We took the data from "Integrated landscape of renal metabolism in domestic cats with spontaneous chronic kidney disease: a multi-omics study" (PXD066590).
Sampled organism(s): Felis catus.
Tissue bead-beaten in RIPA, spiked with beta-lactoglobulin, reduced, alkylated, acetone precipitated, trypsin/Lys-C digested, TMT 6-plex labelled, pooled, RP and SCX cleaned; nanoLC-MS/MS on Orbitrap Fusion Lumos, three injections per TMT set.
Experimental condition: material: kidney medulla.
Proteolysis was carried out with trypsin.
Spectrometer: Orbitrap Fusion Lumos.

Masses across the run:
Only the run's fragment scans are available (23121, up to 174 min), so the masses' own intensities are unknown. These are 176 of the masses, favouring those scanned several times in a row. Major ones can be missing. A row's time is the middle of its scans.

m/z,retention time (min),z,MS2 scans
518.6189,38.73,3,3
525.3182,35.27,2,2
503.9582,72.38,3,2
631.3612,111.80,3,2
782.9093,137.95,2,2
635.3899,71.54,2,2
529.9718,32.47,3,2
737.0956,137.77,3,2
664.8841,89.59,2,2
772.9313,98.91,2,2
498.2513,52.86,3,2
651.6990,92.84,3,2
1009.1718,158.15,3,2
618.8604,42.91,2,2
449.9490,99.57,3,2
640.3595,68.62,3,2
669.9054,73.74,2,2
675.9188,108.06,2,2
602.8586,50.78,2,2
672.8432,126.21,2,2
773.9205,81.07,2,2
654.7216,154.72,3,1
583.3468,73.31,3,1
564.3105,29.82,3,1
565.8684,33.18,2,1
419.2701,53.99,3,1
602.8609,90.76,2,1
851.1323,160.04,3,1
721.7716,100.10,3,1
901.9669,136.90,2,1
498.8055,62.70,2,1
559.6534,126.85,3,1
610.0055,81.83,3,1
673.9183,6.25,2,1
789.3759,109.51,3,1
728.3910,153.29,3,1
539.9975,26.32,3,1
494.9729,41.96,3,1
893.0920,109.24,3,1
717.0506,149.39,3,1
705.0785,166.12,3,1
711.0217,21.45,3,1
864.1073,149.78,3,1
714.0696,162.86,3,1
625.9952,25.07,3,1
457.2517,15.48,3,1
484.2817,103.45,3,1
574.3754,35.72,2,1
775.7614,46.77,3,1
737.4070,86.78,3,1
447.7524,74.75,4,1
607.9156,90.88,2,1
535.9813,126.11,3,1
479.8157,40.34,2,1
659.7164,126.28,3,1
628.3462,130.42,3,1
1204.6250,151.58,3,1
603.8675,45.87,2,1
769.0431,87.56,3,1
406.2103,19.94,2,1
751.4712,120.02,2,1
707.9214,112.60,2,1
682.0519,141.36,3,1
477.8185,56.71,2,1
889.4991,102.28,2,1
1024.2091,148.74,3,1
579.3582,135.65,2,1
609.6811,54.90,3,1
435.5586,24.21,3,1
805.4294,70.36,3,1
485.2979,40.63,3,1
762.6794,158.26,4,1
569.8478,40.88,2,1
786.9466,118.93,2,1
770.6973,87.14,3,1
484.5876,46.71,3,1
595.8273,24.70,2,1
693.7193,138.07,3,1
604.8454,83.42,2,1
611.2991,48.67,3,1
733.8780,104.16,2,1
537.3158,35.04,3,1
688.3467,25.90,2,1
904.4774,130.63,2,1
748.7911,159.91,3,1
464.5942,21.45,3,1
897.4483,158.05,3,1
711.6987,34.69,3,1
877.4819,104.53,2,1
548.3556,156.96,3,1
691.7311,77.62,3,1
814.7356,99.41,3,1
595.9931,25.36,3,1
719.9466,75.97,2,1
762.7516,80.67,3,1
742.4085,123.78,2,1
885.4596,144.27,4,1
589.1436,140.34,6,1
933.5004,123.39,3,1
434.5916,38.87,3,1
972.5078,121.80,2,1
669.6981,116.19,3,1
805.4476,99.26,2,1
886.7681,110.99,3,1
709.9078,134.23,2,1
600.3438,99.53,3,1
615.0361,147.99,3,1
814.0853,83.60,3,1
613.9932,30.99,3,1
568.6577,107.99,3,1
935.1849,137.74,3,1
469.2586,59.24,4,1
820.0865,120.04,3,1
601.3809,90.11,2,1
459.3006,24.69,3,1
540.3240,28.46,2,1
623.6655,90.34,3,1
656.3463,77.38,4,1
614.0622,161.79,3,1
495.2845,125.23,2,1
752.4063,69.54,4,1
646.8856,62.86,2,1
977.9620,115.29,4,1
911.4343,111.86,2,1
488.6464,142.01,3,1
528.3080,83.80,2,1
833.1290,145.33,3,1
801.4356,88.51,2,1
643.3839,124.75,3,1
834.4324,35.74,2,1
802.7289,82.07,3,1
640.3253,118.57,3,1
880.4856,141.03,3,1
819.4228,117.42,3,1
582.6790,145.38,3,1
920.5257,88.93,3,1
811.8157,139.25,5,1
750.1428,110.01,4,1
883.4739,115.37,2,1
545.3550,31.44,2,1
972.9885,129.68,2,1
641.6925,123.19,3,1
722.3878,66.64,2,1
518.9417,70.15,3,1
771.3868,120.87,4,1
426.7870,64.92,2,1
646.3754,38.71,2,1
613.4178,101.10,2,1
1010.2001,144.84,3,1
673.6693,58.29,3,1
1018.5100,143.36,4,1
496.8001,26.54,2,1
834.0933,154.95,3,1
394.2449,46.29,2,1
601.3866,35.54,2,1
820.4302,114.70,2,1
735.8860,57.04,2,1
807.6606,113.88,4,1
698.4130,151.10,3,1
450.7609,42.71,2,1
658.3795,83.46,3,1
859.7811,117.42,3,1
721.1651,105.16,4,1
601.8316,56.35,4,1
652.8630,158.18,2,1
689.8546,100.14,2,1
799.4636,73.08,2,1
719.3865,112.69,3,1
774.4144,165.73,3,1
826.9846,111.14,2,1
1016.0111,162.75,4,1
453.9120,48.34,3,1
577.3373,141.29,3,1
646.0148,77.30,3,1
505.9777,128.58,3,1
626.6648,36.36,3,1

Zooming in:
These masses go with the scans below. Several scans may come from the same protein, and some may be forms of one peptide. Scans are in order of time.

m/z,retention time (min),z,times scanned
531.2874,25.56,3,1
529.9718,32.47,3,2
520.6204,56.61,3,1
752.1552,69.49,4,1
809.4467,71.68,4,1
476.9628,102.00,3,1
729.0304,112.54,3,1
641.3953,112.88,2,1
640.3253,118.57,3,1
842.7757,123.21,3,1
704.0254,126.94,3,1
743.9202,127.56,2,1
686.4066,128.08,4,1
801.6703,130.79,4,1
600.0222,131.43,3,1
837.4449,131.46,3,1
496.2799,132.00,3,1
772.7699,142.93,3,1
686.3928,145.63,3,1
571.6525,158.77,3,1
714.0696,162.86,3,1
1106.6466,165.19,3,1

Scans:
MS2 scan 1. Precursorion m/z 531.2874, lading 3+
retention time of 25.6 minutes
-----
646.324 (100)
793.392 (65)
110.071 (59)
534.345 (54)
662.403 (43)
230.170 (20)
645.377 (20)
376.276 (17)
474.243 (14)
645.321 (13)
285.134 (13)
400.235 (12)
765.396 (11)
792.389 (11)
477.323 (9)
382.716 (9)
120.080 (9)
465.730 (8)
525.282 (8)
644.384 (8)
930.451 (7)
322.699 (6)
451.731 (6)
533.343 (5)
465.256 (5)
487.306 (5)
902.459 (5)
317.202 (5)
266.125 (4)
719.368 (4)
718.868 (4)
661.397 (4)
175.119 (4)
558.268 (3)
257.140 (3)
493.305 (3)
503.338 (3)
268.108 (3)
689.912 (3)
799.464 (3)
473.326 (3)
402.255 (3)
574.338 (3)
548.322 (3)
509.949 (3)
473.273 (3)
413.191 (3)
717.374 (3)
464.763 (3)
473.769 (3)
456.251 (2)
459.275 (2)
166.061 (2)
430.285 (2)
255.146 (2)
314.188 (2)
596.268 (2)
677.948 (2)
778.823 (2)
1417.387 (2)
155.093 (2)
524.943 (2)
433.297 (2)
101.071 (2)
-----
Peaks accounted for: y1 +K[+229.1629] (376.28), y2 +T (477.32), y3 +G (534.35), y4 +Q (662.40), y5 +H (799.46), y5(2+) (400.24), y6(2+) +F (473.77), b1 +[+229.1629]-S (317.20), b4 +VDD (646.32), b5 +F (793.39), b6 +H (930.45), b6(2+) (465.73), b8(2+) +QG (558.27), y4-17 (645.38), y4-18(2+) (322.70), y6-18(2+) (464.76), y6-17(2+) (465.26), a5 (765.40), a6 (902.46), p-18(3+) (525.28), int. FH-28 (257.14), int. HQ (266.13), int. FH (285.13), int. FHQ (413.19), immonium Q (101.07), immonium H (110.07), immonium F (120.08), tag ion (230.17)
Proposed peptide: [+229.1629]-SVDDFHQGTK[+229.1629]
Estimated confidence: 99%
Protein: Dihydropyrimidinase (DPYS, I4DDA6)

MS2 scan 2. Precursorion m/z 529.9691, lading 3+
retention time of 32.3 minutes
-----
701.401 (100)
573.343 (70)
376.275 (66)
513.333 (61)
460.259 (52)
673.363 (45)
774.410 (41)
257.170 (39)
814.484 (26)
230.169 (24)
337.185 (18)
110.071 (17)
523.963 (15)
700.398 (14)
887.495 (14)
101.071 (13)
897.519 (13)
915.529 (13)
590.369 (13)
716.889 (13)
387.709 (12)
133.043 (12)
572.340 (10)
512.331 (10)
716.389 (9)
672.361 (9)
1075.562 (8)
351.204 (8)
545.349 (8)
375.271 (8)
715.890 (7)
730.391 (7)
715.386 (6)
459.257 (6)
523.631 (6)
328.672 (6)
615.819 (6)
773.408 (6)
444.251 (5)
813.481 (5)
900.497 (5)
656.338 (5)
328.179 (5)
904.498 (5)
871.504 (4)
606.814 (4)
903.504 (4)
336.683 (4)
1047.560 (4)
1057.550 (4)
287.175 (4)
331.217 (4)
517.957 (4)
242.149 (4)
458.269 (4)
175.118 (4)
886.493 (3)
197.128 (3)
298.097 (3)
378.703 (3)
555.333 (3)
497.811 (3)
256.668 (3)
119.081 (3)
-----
Peaks accounted for: y1 +K[+229.1629] (376.28), y2 +H (513.33), y2(2+) (257.17), y3 +C[+57.0215] (673.36), y3(2+) (337.19), y4 +T (774.41), y4(2+) (387.71), y5 +L (887.50), y5(2+) (444.25), b1 +[+229.1629]-T (331.22), b2 +E (460.26), b3 +I (573.34), b4 +Q (701.40), b5 +L (814.48), b6 +T (915.53), b7 +C[+57.0215] (1075.56), b8(2+) +H (606.81), y3-17 (656.34), y3-17(2+) (328.67), y4-18(2+) (378.70), b3-18 (555.33), b6-18 (897.52), b7-18 (1057.55), a3 (545.35), a7 (1047.56), p-18(3+) (523.96), int. IQ (242.15), int. C[+57.0215]H (298.10), immonium Q (101.07), immonium H (110.07), immonium C(cam) (133.04), tag ion (230.17)
Proposed peptide: [+229.1629]-TEIQLTC[+57.0215]HK[+229.1629]
Estimated confidence: 99%
Protein: Synaptophysin like 1 (SYPL1, A0ABI7XC66)

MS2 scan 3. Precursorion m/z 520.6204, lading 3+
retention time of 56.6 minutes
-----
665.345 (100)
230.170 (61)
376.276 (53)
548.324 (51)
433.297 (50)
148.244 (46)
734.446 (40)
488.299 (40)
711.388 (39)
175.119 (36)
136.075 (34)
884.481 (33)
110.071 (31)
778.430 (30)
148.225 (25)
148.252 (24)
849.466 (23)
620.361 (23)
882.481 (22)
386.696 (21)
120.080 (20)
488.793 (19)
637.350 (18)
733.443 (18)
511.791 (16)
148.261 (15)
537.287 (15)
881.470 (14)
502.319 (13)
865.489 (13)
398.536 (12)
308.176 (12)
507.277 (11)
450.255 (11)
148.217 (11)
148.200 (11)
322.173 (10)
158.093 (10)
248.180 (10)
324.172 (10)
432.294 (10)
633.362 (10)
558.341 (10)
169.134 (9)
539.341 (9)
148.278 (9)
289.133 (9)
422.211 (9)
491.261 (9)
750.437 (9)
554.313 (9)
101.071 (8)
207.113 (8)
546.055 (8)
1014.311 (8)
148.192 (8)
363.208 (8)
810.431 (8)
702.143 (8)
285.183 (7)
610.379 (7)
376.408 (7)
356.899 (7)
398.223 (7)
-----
Peaks accounted for: y1 +K[+229.1629] (376.28), y2 +G (433.30), y3 +D (548.32), y4 +Y (711.39), b2 +[+229.1629]-GY (450.26), b3 +S (537.29), b4 +Q (665.35), b5 +L (778.43), b6 +A (849.47), a4 (637.35), a5 (750.44), immonium Q (101.07), immonium Y (136.08), tag ion (230.17)
Proposed peptide: [+229.1629]-GYSQLAYDGK[+229.1629]
Estimated confidence: 99%
Protein: MHC class I antigen (FLA-I, Q95487)

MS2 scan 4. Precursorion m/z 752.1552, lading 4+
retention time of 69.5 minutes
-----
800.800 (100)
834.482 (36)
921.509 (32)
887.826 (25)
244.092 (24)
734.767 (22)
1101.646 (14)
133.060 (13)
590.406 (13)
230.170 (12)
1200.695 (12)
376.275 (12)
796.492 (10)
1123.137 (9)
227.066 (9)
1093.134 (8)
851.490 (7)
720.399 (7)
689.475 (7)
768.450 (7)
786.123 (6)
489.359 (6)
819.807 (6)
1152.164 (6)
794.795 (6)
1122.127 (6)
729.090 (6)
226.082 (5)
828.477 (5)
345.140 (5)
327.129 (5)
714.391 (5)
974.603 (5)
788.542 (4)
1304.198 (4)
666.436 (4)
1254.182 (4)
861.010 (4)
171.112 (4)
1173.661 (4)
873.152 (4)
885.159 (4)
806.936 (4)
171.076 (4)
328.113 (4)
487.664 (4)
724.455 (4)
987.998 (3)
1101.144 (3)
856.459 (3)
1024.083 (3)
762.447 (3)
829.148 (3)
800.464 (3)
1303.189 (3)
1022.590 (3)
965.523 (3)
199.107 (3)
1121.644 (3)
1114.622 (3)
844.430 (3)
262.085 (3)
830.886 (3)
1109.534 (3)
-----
Peaks accounted for: y1 +K[+229.1629] (376.28), y2 +L (489.36), y3 +T (590.41), y4 +V (689.48), y5 +V (788.54), y7 +GE (974.60), y8(2+) +K[+229.1629] (666.44), y10(2+) +PY (796.49), y11(2+) +E (861.01), y15(2+) (1101.65), y15(3+) (734.77), y16(2+) +T (1152.16), y16(3+) (768.45), y17(2+) +P (1200.70), y17(3+) (800.80), y18(3+) +T (834.48), y19(3+) +C[+57.0215] (887.83), y20(3+) +T (921.51), b2 +DQ (244.09), b3 +T (345.14), b17(2+) (1109.53), y15-17(2+) (1093.13), b2-18 (226.08), b2-17 (227.07), b3-18 (327.13), b3-17 (328.11), int. TP-28 (171.11), int. TP (199.11), int. TC[+57.0215] (262.09), tag ion (230.17)
Proposed peptide: DQTC[+57.0215]TPTPVEREPYK[+229.1629]GEVVTLK[+229.1629]
Estimated confidence: 99%
Protein: Dihydropyrimidinase (DPYS, I4DDA6)

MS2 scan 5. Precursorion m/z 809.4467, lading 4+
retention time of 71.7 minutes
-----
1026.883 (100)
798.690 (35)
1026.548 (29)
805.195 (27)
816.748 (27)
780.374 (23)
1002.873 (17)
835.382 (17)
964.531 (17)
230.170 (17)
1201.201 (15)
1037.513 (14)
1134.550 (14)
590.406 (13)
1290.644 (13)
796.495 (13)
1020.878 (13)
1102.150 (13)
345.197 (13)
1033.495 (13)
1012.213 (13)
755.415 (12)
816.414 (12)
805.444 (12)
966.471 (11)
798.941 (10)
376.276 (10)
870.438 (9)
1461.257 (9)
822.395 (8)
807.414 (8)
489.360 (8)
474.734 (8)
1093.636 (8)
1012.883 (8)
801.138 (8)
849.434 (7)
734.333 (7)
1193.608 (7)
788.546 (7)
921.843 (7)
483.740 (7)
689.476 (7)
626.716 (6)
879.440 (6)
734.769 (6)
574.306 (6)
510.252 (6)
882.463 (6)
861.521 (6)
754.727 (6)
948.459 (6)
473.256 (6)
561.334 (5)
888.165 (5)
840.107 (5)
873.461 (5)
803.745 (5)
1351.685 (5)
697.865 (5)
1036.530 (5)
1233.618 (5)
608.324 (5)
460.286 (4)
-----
Against scan 4, this peptide measures about 229.17 Da heavier. The peaks in common include that scan's y1, y2, y3, y4, y5, y10(2+) and y15(3+). Shifted by that mass: that scan's b2 to 473.26, b3 to 574.31.
Peaks accounted for: y1 +K[+229.1629] (376.28), y2 +L (489.36), y3 +T (590.41), y4 +V (689.48), y5 +V (788.55), y10(2+) (796.50), y15(3+) (734.77), b1 +[+229.1629]-D (345.20), b2 +Q (473.26), b3 +T (574.31), b4 +C[+57.0215] (734.33), b5 +T (835.38), b12(2+) (822.40), b17(3+) (816.41), b18(3+) +V (849.43), b19(3+) +V (882.46), p-17(4+) (805.20), tag ion (230.17), p-17(4+) 13C (805.44), b17(3+) 13C (816.75)
Proposed peptide: [+229.1629]-DQTC[+57.0215]TPTPVEREPYK[+229.1629]GEVVTLK[+229.1629]
Estimated confidence: 99%
Protein: Dihydropyrimidinase (DPYS, I4DDA6)

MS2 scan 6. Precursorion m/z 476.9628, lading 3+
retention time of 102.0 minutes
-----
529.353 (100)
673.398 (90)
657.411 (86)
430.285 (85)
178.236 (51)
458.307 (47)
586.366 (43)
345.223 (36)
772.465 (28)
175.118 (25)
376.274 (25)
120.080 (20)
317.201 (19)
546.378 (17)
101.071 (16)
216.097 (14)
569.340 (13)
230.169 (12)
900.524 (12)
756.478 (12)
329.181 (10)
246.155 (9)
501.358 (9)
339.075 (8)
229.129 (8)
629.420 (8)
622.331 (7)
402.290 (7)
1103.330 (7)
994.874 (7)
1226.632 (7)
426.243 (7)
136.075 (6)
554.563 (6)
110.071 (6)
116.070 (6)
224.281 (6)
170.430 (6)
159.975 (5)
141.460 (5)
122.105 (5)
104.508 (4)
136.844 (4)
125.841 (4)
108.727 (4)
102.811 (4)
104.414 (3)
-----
Peaks accounted for: y1 +R (175.12), y2 +A (246.16), y3 +V (345.22), y4 +I (458.31), y5 +Q (586.37), y6 +S (673.40), y7 +V (772.47), y8 +Q (900.52), b1 +[+229.1629]-S (317.20), b2 +L (430.29), b3 +V (529.35), b4 +Q (657.41), b5 +V (756.48), y2-17 (229.13), y5-17 (569.34), a2 (402.29), a3 (501.36), a4 (629.42), int. SQ (216.10), int. SQI (329.18), immonium Q (101.07), tag ion (230.17)
Proposed peptide: [+229.1629]-SLVQVSQIVAR
Estimated confidence: 99%
Protein: Carbonyl reductase [NADPH] 2-like (A0ABI7Y459)

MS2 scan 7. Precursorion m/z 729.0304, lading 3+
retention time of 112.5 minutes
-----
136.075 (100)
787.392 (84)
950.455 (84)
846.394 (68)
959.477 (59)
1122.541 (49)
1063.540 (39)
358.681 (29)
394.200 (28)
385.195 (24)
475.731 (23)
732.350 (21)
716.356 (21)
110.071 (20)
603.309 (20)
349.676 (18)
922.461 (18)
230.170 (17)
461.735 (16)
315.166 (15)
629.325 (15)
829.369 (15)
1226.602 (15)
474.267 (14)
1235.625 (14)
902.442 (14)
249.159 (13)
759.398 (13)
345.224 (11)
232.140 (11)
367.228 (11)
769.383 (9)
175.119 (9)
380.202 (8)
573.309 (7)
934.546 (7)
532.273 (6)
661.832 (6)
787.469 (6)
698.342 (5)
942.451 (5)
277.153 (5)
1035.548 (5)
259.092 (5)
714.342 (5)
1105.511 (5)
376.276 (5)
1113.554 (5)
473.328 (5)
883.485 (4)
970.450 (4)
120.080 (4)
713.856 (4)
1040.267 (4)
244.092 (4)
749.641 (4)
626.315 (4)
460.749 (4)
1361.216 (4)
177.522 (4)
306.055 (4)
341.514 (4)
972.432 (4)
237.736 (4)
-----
Peaks accounted for: y1 +R (175.12), y2 +G (232.14), y3 +I (345.22), y4 +E (474.27), y5 +E (603.31), y6 +E (732.35), y7 +N (846.39), y8 +L (959.48), y9 +Y (1122.54), y10 +L (1235.63), b1 +[+229.1629]-H (367.23), b3 +FD (629.33), b3(2+) (315.17), b4 +S (716.36), b4(2+) (358.68), b5 +A (787.39), b5(2+) (394.20), b6 +Y (950.46), b6(2+) (475.73), b7 +L (1063.54), b7(2+) (532.27), b8 +Y (1226.60), y6-18 (714.34), y7-17 (829.37), y8-17 (942.45), y9-17 (1105.51), b4-18 (698.34), b4-18(2+) (349.68), b5-18 (769.38), b5-18(2+) (385.20), a5 (759.40), a6 (922.46), a7 (1035.55), int. NE (244.09), int. YL-28 (249.16), int. EE (259.09), int. YL (277.15), immonium H (110.07), immonium F (120.08), immonium Y (136.08), tag ion (230.17)
Proposed peptide: [+229.1629]-HFDSAYLYLNEEEIGR
Estimated confidence: 99%
Protein: NADP-dependent oxidoreductase domain-containing protein (AKR1C3, A0ABI7XTY8)

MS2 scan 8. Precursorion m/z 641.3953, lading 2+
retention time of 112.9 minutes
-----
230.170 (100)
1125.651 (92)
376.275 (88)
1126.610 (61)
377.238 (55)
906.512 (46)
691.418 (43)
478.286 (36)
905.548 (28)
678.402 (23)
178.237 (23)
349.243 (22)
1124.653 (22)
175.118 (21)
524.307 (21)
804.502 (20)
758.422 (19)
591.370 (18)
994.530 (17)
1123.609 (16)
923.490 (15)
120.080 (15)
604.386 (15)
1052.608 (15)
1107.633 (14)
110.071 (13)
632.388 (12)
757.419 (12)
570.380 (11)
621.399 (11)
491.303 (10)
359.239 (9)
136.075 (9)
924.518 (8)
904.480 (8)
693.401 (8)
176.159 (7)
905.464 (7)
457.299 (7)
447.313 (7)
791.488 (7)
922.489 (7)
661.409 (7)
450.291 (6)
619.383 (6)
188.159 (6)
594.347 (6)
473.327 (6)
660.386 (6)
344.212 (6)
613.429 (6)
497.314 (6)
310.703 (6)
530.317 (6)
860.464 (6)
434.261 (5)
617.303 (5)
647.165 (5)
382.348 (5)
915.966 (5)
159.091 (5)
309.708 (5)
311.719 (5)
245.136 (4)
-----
Peaks accounted for: none made
Proposed peptide: not identified

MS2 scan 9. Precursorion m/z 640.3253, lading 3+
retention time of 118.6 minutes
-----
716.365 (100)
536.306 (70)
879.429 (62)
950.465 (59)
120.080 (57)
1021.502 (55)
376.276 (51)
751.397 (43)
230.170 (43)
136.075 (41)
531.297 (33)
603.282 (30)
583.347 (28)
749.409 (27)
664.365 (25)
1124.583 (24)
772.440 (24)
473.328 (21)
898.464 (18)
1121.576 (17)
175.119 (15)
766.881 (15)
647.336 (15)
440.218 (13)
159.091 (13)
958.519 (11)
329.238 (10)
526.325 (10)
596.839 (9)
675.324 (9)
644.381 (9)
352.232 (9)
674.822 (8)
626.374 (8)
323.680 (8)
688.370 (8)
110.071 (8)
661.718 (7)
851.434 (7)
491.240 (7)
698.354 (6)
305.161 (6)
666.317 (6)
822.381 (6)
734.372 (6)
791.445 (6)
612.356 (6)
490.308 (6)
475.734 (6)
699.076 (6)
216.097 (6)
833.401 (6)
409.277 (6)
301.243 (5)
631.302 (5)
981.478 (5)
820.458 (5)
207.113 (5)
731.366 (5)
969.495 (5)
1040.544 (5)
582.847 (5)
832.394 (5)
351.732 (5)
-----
Peaks accounted for: y1 +K[+229.1629] (376.28), y2 +C[+57.0215] (536.31), y3 +Q (664.37), y4 +S (751.40), y5 +F (898.46), y6 +A (969.50), y7 +A (1040.54), b3 +[+229.1629]-DEE (603.28), b4 +L (716.37), b5 +Y (879.43), b6 +A (950.47), b7 +A (1021.50), y3-17 (647.34), y4-17 (734.37), b4-18 (698.35), a4 (688.37), a5 (851.43), int. SQ (216.10), immonium F (120.08), immonium Y (136.08), tag ion (230.17)
Proposed peptide: [+229.1629]-DEELYAAFSQC[+57.0215]K[+229.1629]
Estimated confidence: 99%
Protein: Dihydropyrimidinase (DPYS, I4DDA6)

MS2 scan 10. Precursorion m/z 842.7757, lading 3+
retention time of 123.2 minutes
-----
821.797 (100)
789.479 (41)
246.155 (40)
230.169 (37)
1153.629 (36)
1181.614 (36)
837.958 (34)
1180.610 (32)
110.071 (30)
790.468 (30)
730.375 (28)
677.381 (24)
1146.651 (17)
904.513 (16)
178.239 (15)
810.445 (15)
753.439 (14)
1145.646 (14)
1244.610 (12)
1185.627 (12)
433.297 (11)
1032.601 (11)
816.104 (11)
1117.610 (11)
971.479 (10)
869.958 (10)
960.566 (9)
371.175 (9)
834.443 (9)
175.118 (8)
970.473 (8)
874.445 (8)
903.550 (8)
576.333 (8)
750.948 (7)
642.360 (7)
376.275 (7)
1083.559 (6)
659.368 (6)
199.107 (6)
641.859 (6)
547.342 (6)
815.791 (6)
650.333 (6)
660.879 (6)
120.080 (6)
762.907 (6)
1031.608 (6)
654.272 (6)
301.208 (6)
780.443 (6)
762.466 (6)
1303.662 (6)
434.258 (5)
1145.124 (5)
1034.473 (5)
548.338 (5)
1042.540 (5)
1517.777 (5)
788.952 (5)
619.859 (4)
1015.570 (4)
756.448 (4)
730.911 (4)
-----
Peaks accounted for: y1 +R (175.12), y2 +A (246.16), y8 (874.45), y9 +C[+57.0215] (1034.47), y11 +PI (1244.61), b1 +[+229.1629]-A (301.21), b4 +AGF (576.33), b5 +T (677.38), b6 +I (790.47), b7 +L (903.55), b8 +G (960.57), b9 +A (1031.61), b10 +N (1145.65), b11(2+) +H (641.86), y8-64 (810.45), y9-64 (970.47), y10-64 (1083.56), y11-64 (1180.61), b5-18 (659.37), a4 (548.34), a6 (762.47), int. PIC[+57.0215] (371.18), immonium H (110.07), immonium F (120.08), tag ion (230.17), b11(2+) 13C (642.36), y9-64 13C (971.48), b10 13C (1146.65), y11-64 13C (1181.61)
Proposed peptide: [+229.1629]-AAGFTILGANHPIC[+57.0215]PVM[+15.9949]LGDAR
Estimated confidence: 99%
Protein: Aminotransferase class I/classII large domain-containing protein (GCAT, A0ABI8A3Y7)

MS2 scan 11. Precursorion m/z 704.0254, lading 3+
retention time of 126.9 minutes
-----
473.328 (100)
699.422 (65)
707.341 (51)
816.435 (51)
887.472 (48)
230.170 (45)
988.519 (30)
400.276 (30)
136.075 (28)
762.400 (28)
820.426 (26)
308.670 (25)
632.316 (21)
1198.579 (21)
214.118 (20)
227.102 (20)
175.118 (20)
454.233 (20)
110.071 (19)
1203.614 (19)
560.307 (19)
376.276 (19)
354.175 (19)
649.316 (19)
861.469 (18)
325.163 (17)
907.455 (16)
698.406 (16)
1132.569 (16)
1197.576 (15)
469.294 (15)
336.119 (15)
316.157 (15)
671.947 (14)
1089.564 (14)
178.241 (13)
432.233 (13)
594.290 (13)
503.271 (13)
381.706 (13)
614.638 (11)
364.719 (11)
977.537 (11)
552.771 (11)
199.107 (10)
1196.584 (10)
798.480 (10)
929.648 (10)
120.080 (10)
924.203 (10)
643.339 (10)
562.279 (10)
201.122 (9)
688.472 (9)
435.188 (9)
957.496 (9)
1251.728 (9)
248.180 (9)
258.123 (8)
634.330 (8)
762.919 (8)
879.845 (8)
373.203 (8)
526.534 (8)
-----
Peaks accounted for: y1 +R (175.12), y3 +WA (432.23), y4 +A (503.27), y5 +E (632.32), y7 +IA (816.44), y8 +A (887.47), y9 +T (988.52), y10 +T (1089.56), y11 +N (1203.61), b2 +[+229.1629]-AV (400.28), b3 +C[+57.0215] (560.31), b4 +M[+15.9949] (707.34), b5 +L (820.43), b6 +S (907.46), b4-64 (643.34), b7-64 (957.50), tag ion (230.17)
Proposed peptide: [+229.1629]-AVC[+57.0215]M[+15.9949]LSNTTAIAEAWAR
Estimated confidence: 99%
Protein: Tubulin alpha chain (TUBA1B, A0ABI7ZID7)
Another precursor seems to contribute: [+229.1629]-GM[+15.9949]NTLVGYDLVPEPK[+229.1629], 3+, precursor 703.05. Ions: y1 (376.28), y2 (473.33), b4 (649.32), y4 (699.42), b5 (762.40), b6 (861.47), b9 (1196.58)

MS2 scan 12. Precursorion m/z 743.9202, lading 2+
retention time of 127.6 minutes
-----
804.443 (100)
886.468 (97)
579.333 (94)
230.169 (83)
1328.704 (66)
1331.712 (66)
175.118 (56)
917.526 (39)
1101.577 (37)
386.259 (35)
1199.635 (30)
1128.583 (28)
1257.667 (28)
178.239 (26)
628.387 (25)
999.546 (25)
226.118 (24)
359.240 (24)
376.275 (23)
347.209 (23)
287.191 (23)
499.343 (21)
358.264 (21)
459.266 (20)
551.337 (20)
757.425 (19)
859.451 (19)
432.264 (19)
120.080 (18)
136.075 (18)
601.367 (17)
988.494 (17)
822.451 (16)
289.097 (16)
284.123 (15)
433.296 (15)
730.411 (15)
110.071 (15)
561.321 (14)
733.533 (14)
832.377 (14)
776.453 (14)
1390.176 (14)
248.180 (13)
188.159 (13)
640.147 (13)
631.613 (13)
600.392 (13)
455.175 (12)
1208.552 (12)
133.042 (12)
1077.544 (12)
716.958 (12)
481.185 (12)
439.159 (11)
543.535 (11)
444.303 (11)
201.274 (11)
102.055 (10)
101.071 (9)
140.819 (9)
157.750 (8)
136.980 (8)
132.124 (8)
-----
Peaks accounted for: y1 +R (175.12), y3 +AI (359.24), y5 +LE (601.37), y6 +E (730.41), y7 +E (859.45), y8 +E (988.49), y9 +L (1101.58), b1 +[+229.1629]-G (287.19), b2 +V (386.26), b3 +L (499.34), b4 +E (628.39), b5 +E (757.43), b6 +E (886.47), b7 +L (999.55), b9 +EA (1199.64), a2 (358.26), a4 (600.39), immonium E (102.06), tag ion (230.17)
Proposed peptide: [+229.1629]-GVLEEELEAIR
Estimated confidence: 99%
Protein: Aminotransferase class I/classII large domain-containing protein (GCAT, A0ABI8A3Y7)

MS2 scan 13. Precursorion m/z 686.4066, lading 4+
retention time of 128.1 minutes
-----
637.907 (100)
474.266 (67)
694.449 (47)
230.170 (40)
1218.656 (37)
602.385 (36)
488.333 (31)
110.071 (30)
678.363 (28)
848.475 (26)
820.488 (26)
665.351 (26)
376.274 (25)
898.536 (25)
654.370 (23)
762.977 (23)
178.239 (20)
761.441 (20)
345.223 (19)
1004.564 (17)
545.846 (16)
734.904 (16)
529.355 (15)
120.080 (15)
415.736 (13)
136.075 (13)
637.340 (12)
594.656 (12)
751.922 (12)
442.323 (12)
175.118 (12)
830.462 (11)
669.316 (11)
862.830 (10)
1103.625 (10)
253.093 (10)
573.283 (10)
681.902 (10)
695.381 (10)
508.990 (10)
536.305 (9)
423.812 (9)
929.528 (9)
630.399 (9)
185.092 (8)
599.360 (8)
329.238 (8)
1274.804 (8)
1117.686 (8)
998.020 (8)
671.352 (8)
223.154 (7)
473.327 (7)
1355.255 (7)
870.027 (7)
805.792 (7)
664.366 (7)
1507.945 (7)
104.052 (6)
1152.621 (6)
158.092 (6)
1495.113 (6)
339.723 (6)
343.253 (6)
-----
Peaks accounted for: y1 +K[+229.1629] (376.27), y3(2+) +IK[+229.1629] (423.81), y4(2+) +E (488.33), y5(2+) +D (545.85), y6(2+) +L (602.39), y7 +A (1274.80), y7(2+) (637.91), y8(2+) +L (694.45), y9(2+) +H (762.98), y9(3+) (508.99), y10(2+) +D (820.49), y11(2+) +V (870.03), y12(2+) +G (898.54), y12(3+) (599.36), b1 +[+229.1629]-V (329.24), b2 +I (442.32), b3 +S (529.36), b4 +T (630.40), b5 +M (761.44), b6 +S (848.48), b8 +VG (1004.56), b9 +V (1103.63), b10 +D (1218.66), b11(2+) +H (678.36), b12(2+) +L (734.90), b6-18 (830.46), b7-18 (929.53), p-18(4+) (681.90), int. DH (253.09), immonium M (104.05), immonium H (110.07), tag ion (230.17)
Proposed peptide: [+229.1629]-VISTMSVGVDHLALDEIK[+229.1629]K[+229.1629]
Estimated confidence: 99%
Protein: Glyoxylate and hydroxypyruvate reductase (GRHPR, A0ABI7WNE2)

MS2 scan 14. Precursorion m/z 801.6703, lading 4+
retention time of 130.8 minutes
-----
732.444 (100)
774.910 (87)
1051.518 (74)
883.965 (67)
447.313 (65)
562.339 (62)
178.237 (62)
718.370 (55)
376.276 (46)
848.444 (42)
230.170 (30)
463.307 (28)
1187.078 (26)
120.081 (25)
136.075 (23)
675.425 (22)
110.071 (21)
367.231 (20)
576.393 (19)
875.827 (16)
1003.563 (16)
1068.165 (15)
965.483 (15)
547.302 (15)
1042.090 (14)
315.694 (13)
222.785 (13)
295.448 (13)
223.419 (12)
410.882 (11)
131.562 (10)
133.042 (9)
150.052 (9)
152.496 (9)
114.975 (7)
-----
Peaks accounted for: y1 +K[+229.1629] (376.28), y2 +A (447.31), y3 +D (562.34), y4 +I (675.43), y5 +G (732.44), y8 +DGV (1003.56), b1 +[+229.1629]-H (367.23), b8(2+) (547.30), b11(2+) +PMN (718.37), b12(2+) +L (774.91), b13(2+) +F (848.44), b14(2+) +A (883.97), b17(2+) +YGD (1051.52), b20(2+) +VDG (1187.08), immonium H (110.07), immonium F (120.08), immonium Y (136.08), tag ion (230.17)
Proposed peptide: [+229.1629]-HLVGGERDPMNLFAYGDVDGVGIDAK[+229.1629]
Estimated confidence: 99%
Protein: Thioredoxin domain-containing protein (NHLRC2, A0ABI7W2P1)

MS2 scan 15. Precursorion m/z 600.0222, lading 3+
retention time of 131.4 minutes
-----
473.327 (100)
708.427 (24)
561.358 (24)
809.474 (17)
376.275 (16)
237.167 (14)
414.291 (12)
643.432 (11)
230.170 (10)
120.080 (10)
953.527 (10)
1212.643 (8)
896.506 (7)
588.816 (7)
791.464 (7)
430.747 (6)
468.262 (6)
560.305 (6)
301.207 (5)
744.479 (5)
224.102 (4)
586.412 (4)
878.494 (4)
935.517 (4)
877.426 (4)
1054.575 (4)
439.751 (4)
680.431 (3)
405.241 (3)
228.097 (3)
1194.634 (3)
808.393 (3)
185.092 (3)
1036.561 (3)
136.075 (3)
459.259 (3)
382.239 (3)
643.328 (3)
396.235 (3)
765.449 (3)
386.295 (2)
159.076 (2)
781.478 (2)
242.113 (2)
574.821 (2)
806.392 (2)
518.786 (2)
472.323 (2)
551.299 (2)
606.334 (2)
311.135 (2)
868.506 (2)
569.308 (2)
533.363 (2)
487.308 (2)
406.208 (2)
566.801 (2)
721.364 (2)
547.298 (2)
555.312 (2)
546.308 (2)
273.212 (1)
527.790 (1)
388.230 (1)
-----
Peaks accounted for: y1 +K[+229.1629] (376.28), y2 +P (473.33), y2(2+) (237.17), y3 +L (586.41), y4 +G (643.43), y5 +T (744.48), b1 +[+229.1629]-A (301.21), b2 +I (414.29), b3 +F (561.36), b4 +F (708.43), b5 +T (809.47), b6 +S (896.51), b7 +G (953.53), b8 +T (1054.58), b10 +TG (1212.64), b5-18 (791.46), b6-18 (878.49), b7-18 (935.52), b8-18 (1036.56), b10-18 (1194.63), a1 (273.21), a2 (386.30), a3 (533.36), a4 (680.43), a5 (781.48), a6 (868.51), int. GT (159.08), immonium F (120.08), tag ion (230.17)
Proposed peptide: [+229.1629]-AIFFTSGTTGLPK[+229.1629]
Estimated confidence: 99%
Protein: medium-chain acyl-CoA ligase (ACSM1, A0ABI7Z394)

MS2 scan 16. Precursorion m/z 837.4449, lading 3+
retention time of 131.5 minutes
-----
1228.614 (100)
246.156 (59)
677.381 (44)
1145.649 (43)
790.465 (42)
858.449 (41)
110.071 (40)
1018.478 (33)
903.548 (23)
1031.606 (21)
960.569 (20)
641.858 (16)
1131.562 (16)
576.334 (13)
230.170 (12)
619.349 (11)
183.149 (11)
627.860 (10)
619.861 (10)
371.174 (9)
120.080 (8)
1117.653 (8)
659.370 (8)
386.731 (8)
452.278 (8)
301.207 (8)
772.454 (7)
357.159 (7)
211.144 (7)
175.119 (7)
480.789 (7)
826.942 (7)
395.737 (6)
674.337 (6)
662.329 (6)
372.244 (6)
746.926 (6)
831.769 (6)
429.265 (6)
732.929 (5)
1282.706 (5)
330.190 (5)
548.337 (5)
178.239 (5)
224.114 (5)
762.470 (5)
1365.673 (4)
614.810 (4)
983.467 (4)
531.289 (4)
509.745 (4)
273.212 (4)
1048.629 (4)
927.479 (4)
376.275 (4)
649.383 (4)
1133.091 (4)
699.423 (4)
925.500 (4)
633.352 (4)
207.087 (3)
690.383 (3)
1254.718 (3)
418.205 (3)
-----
Compared with scan 10, the neutral mass is about 15.99 Da lighter. Shared peaks include that scan's b6, b7, b8, b9, b10, b11(2+), y1 and y2. Shifted by that mass: that scan's y8 to 858.45, y9 to 1018.48, y11 to 1228.61.
Peaks accounted for: y1 +R (175.12), y2 +A (246.16), y4 +GD (418.21), y5 +L (531.29), y6 +M (662.33), y8 +PV (858.45), y9 +C[+57.0215] (1018.48), y9(2+) (509.75), y10 +I (1131.56), y11 +P (1228.61), y11(2+) (614.81), y12 +H (1365.67), b1 +[+229.1629]-A (301.21), b2 +A (372.24), b3 +G (429.27), b4 +F (576.33), b5 +T (677.38), b6 +I (790.47), b7 +L (903.55), b8 +G (960.57), b9 +A (1031.61), b10 +N (1145.65), b11 +H (1282.71), b11(2+) (641.86), b12(2+) +P (690.38), b13(2+) +I (746.93), b14(2+) +C[+57.0215] (826.94), b20(2+) (1133.09), y12-18(2+) (674.34), b5-18 (659.37), b6-18 (772.45), a1 (273.21), a4 (548.34), a5 (649.38), a6 (762.47), a10 (1117.65), a11 (1254.72), p-17(3+) (831.77), int. PI-28 (183.15), int. PI (211.14), int. C[+57.0215]PV (357.16), int. PIC[+57.0215] (371.17), immonium H (110.07), immonium F (120.08), tag ion (230.17)
Proposed peptide: [+229.1629]-AAGFTILGANHPIC[+57.0215]PVMLGDAR
Estimated confidence: 99%
Protein: Aminotransferase class I/classII large domain-containing protein (GCAT, A0ABI8A3Y7)

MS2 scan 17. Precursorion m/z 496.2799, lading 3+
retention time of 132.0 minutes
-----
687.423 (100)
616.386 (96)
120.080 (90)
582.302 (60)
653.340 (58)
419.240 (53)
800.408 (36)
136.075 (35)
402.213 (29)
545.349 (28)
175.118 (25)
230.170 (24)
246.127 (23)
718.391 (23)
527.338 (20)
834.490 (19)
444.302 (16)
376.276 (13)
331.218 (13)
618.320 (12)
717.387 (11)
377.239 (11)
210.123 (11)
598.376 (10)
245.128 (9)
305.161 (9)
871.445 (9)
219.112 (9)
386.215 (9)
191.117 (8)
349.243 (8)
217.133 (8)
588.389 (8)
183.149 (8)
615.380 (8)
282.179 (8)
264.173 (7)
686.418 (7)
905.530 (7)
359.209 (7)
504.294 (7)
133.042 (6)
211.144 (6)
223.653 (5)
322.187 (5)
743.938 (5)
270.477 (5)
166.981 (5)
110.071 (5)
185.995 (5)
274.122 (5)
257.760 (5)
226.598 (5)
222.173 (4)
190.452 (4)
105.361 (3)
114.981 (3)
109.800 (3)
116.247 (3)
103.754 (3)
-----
Peaks accounted for: y1 +R (175.12), y2 +F (322.19), y3 +P (419.24), y3(2+) (210.12), y4 +Y (582.30), y5 +A (653.34), y6 +F (800.41), y7 +A (871.45), b1 +[+229.1629]-T (331.22), b2 +I (444.30), b3 +T (545.35), b4 +A (616.39), b5 +A (687.42), b6 +F (834.49), b7 +A (905.53), y2-17 (305.16), y3-17 (402.21), b3-18 (527.34), b4-18 (598.38), a4 (588.39), int. AF-28 (191.12), int. PF-28 (217.13), int. AF (219.11), int. PF (245.13), immonium F (120.08), immonium Y (136.08), tag ion (230.17)
Proposed peptide: [+229.1629]-TITAAFAYPFR
Estimated confidence: 99%
Protein: Synaptophysin like 1 (SYPL1, A0ABI7XC66)

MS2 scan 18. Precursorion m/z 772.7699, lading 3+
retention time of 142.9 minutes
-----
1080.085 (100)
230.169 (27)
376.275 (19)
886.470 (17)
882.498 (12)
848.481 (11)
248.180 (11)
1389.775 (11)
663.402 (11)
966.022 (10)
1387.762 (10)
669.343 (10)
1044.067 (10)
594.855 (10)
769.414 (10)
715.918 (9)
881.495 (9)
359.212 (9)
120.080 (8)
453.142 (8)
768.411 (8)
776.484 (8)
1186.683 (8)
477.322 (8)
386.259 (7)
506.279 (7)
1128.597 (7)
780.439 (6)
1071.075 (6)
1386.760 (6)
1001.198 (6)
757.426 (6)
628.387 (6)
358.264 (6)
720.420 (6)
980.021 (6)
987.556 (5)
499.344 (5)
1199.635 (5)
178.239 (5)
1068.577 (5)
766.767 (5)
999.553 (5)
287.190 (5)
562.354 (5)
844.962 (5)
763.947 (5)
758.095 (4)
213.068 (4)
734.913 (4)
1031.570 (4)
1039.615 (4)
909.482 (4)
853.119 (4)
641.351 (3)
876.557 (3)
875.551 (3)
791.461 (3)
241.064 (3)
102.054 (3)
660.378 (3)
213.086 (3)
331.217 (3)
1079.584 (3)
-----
Compared with scan 12, this peptide measures about 829.46 Da heavier. The peaks in common include scan 12's b1, b2, b3, b4, b5, b6, b7 and b9.
Peaks accounted for: y1 +K[+229.1629] (376.28), y2 +W (562.35), y3 +T (663.40), y4 +G (720.42), y5 +A (791.46), y6 +G (848.48), y9(2+) +AIR (594.86), y11(2+) +LE (715.92), y12(2+) +E (780.44), y13(2+) +E (844.96), y14(2+) +E (909.48), y15(2+) +L (966.02), b1 +[+229.1629]-G (287.19), b2 +V (386.26), b3 +L (499.34), b4 +E (628.39), b5 +E (757.43), b6 +E (886.47), b7 +L (999.55), b8 +E (1128.60), b9 +A (1199.64), b11(2+) +IR (734.91), y7-17 (987.56), a2 (358.26), p-18(3+) (766.77), immonium E (102.05), tag ion (230.17)
Proposed peptide: [+229.1629]-GVLEEELEAIRGAGTWK[+229.1629]
Estimated confidence: 99%
Protein: Aminotransferase class I/classII large domain-containing protein (GCAT, A0ABI8A3Y7)
Another precursor seems to contribute: [+229.1629]-EFYVLWTK[+229.1629], 2+, precursor 772.45. Ions: y2 (477.32), b2 (506.28), b3 (669.34), b4 (768.41), y4 (776.48), y5 (875.55), b5 (881.50)

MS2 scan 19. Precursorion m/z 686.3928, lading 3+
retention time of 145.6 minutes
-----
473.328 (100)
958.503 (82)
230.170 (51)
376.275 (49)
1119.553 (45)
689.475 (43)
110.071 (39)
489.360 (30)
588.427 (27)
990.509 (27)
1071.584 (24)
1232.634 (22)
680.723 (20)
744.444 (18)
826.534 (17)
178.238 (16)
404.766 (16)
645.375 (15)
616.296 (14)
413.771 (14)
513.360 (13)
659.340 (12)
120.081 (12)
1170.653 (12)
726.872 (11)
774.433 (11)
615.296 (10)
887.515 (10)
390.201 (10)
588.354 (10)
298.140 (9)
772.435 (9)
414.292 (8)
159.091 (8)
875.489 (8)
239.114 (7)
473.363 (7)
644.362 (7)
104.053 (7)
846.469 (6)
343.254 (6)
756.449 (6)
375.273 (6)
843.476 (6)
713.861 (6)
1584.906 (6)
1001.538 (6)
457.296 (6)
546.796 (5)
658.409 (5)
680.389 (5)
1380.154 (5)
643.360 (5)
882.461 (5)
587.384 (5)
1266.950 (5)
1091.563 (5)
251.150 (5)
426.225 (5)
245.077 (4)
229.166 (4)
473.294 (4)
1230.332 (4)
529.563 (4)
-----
Peaks accounted for: y1 +K[+229.1629] (376.28), y2 +P (473.33), y3 +D (588.35), y4 +W (774.43), y5 +I (887.52), b1 +[+229.1629]-I (343.25), b2 +A (414.29), b3 +V (513.36), b6 +GSD (772.44), b7 +A (843.48), b8 +D (958.50), b9 +I (1071.58), b10 +V (1170.65), a6 (744.44), p-18(3+) (680.39), p-17(3+) (680.72), immonium W (159.09), tag ion (230.17)
Proposed peptide: [+229.1629]-IAVGSDADIVIWDPK[+229.1629]
Estimated confidence: 99%
Protein: Dihydropyrimidinase (DPYS, I4DDA6)

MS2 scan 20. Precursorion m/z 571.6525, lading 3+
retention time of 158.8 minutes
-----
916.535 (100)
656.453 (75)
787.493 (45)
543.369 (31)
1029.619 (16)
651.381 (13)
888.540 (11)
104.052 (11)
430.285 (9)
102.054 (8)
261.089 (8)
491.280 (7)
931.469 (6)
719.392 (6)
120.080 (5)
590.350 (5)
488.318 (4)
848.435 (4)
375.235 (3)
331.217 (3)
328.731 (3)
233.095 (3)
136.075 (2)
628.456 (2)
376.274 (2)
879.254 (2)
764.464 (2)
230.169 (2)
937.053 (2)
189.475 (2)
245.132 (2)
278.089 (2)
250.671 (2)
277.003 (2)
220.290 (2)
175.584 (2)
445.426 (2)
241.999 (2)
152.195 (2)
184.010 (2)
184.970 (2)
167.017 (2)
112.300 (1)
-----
Peaks accounted for: y3 +LSR (375.24), y4 +L (488.32), y5 +Y (651.38), y6 +I (764.46), b2 +[+229.1629]-NF (491.28), b3 +V (590.35), b4 +E (719.39), b5 +E (848.44), b6-18 (931.47), immonium E (102.05), immonium F (120.08), immonium Y (136.08), tag ion (230.17)
Proposed peptide: [+229.1629]-NFVEETIYLLSR
Estimated confidence: 90%
Protein: Vacuolar protein sorting-associated protein 41 homolog (VPS41, A0ABI7X4H2)

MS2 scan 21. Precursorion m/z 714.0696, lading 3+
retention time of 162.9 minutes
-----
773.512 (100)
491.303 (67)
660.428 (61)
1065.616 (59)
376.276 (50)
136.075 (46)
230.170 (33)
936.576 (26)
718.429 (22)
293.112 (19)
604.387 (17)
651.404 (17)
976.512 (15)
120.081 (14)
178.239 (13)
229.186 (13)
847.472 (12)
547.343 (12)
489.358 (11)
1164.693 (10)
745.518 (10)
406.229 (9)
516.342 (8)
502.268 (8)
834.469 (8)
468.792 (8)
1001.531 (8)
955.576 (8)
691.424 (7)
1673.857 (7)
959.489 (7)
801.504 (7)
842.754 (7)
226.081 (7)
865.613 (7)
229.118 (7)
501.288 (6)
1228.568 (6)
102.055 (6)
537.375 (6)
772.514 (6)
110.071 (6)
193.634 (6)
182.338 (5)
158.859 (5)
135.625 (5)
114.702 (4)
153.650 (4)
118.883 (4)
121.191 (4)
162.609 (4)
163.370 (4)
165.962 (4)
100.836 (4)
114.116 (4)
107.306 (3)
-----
Peaks accounted for: y1 +K[+229.1629] (376.28), y2 +D (491.30), y3 +I (604.39), y4 +N (718.43), y5 +E (847.47), y6 +E (976.51), b3 +[+229.1629]-FLG (547.34), b4 +L (660.43), b5 +L (773.51), b6 +Y (936.58), b7 +E (1065.62), b8 +V (1164.69), y6-17 (959.49), a5 (745.52), int. EV (229.12), int. YE (293.11), immonium E (102.06), immonium F (120.08), immonium Y (136.08), tag ion (230.17)
Proposed peptide: [+229.1629]-FLGLLYEVEENIDK[+229.1629]
Estimated confidence: 99%
Protein: RAN binding protein 2 (RANBP2, A0ABI7W1R7)

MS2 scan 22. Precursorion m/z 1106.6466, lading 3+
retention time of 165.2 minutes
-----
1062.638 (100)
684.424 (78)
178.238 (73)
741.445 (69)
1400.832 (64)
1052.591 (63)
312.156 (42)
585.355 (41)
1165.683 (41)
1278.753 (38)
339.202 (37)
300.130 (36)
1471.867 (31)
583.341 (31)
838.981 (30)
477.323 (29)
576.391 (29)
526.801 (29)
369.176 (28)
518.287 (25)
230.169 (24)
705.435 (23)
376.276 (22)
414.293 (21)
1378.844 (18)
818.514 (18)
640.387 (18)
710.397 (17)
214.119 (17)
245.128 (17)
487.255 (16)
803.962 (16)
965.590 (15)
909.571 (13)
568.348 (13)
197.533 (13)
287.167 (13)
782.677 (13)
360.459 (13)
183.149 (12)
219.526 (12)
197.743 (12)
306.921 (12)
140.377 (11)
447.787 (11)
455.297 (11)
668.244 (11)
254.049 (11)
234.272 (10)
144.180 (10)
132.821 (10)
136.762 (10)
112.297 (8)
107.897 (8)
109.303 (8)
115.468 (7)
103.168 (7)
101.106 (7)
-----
Peaks accounted for: y1 +K[+229.1629] (376.28), y2 +T (477.32), y3 +V (576.39), y4 +E (705.44), y5 +L (818.51), y6 +F (965.59), y7 +P (1062.64), y10 +PLQ (1400.83), y11 +A (1471.87), b2 +[+229.1629]-AL (414.29), b4 +GN (585.36), b5 +V (684.42), b6 +G (741.45), b9 +PVD (1052.59), b10 +L (1165.68), b11 +L (1278.75), int. NV (214.12), int. PF (245.13), int. NNA (300.13), int. PVD (312.16), int. PLQ (339.20), int. GPVD (369.18), int. PFLE (487.26), tag ion (230.17)
Proposed peptide: [+229.1629]-ALGNVGPVDLLVNNAAVAPLQPFLEVTK[+229.1629]
Estimated confidence: 99%
Protein: Carbonyl reductase [NADPH] 2-like (A0ABI7Y459)

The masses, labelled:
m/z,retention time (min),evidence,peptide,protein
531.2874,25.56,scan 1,[+229.1629]-SVDDFHQGTK[+229.1629],DPYS
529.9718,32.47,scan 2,[+229.1629]-TEIQLTC[+57.0215]HK[+229.1629],SYPL1
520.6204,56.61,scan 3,[+229.1629]-GYSQLAYDGK[+229.1629],FLA-I
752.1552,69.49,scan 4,DQTC[+57.0215]TPTPVEREPYK[+229.1629]GEVVTLK[+229.1629],DPYS
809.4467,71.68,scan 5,[+229.1629]-DQTC[+57.0215]TPTPVEREPYK[+229.1629]GEVVTLK[+229.1629],DPYS
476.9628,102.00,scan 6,[+229.1629]-SLVQVSQIVAR,Carbonyl reductase [NADPH] 2-like (A0ABI7Y459)
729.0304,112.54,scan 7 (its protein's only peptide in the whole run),[+229.1629]-HFDSAYLYLNEEEIGR,AKR1C3 (rests on one peptide)
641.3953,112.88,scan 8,unassigned,-
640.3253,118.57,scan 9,[+229.1629]-DEELYAAFSQC[+57.0215]K[+229.1629],DPYS
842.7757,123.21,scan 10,[+229.1629]-AAGFTILGANHPIC[+57.0215]PVM[+15.9949]LGDAR,GCAT
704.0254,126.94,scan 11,[+229.1629]-AVC[+57.0215]M[+15.9949]LSNTTAIAEAWAR,TUBA1B
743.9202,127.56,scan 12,[+229.1629]-GVLEEELEAIR,GCAT
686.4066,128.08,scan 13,[+229.1629]-VISTMSVGVDHLALDEIK[+229.1629]K[+229.1629],GRHPR
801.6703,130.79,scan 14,[+229.1629]-HLVGGERDPMNLFAYGDVDGVGIDAK[+229.1629],NHLRC2
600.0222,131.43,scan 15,[+229.1629]-AIFFTSGTTGLPK[+229.1629],ACSM1
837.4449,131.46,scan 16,[+229.1629]-AAGFTILGANHPIC[+57.0215]PVMLGDAR,GCAT
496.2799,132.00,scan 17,[+229.1629]-TITAAFAYPFR,SYPL1
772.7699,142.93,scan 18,[+229.1629]-GVLEEELEAIRGAGTWK[+229.1629],GCAT
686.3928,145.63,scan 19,[+229.1629]-IAVGSDADIVIWDPK[+229.1629],DPYS
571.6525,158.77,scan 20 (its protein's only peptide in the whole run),[+229.1629]-NFVEETIYLLSR,VPS41 (rests on one peptide)
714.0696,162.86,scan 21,[+229.1629]-FLGLLYEVEENIDK[+229.1629],RANBP2
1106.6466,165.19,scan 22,[+229.1629]-ALGNVGPVDLLVNNAAVAPLQPFLEVTK[+229.1629],Carbonyl reductase [NADPH] 2-like (A0ABI7Y459)

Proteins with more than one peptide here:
- Scans 1, 4, 5, 9 and 19: 4 peptides of Dihydropyrimidinase (DPYS, I4DDA6). These scans cover residues 79-88, 172-183, 395-409 and 480-501 of its 519 residues.
- Scans 2 and 17: 2 peptides of Synaptophysin like 1 (SYPL1, A0ABI7XC66). These scans cover residues 142-150 and 156-166 of its 341 residues.
- Scans 6 and 22: 2 peptides of Carbonyl reductase [NADPH] 2-like (A0ABI7Y459). These scans cover residues 140-167 and 180-190 of its 314 residues.
- Scans 10, 12, 16 and 18: 3 peptides of Aminotransferase class I/classII large domain-containing protein (GCAT, A0ABI8A3Y7). These scans cover residues 29-45 and 336-357 of its 419 residues.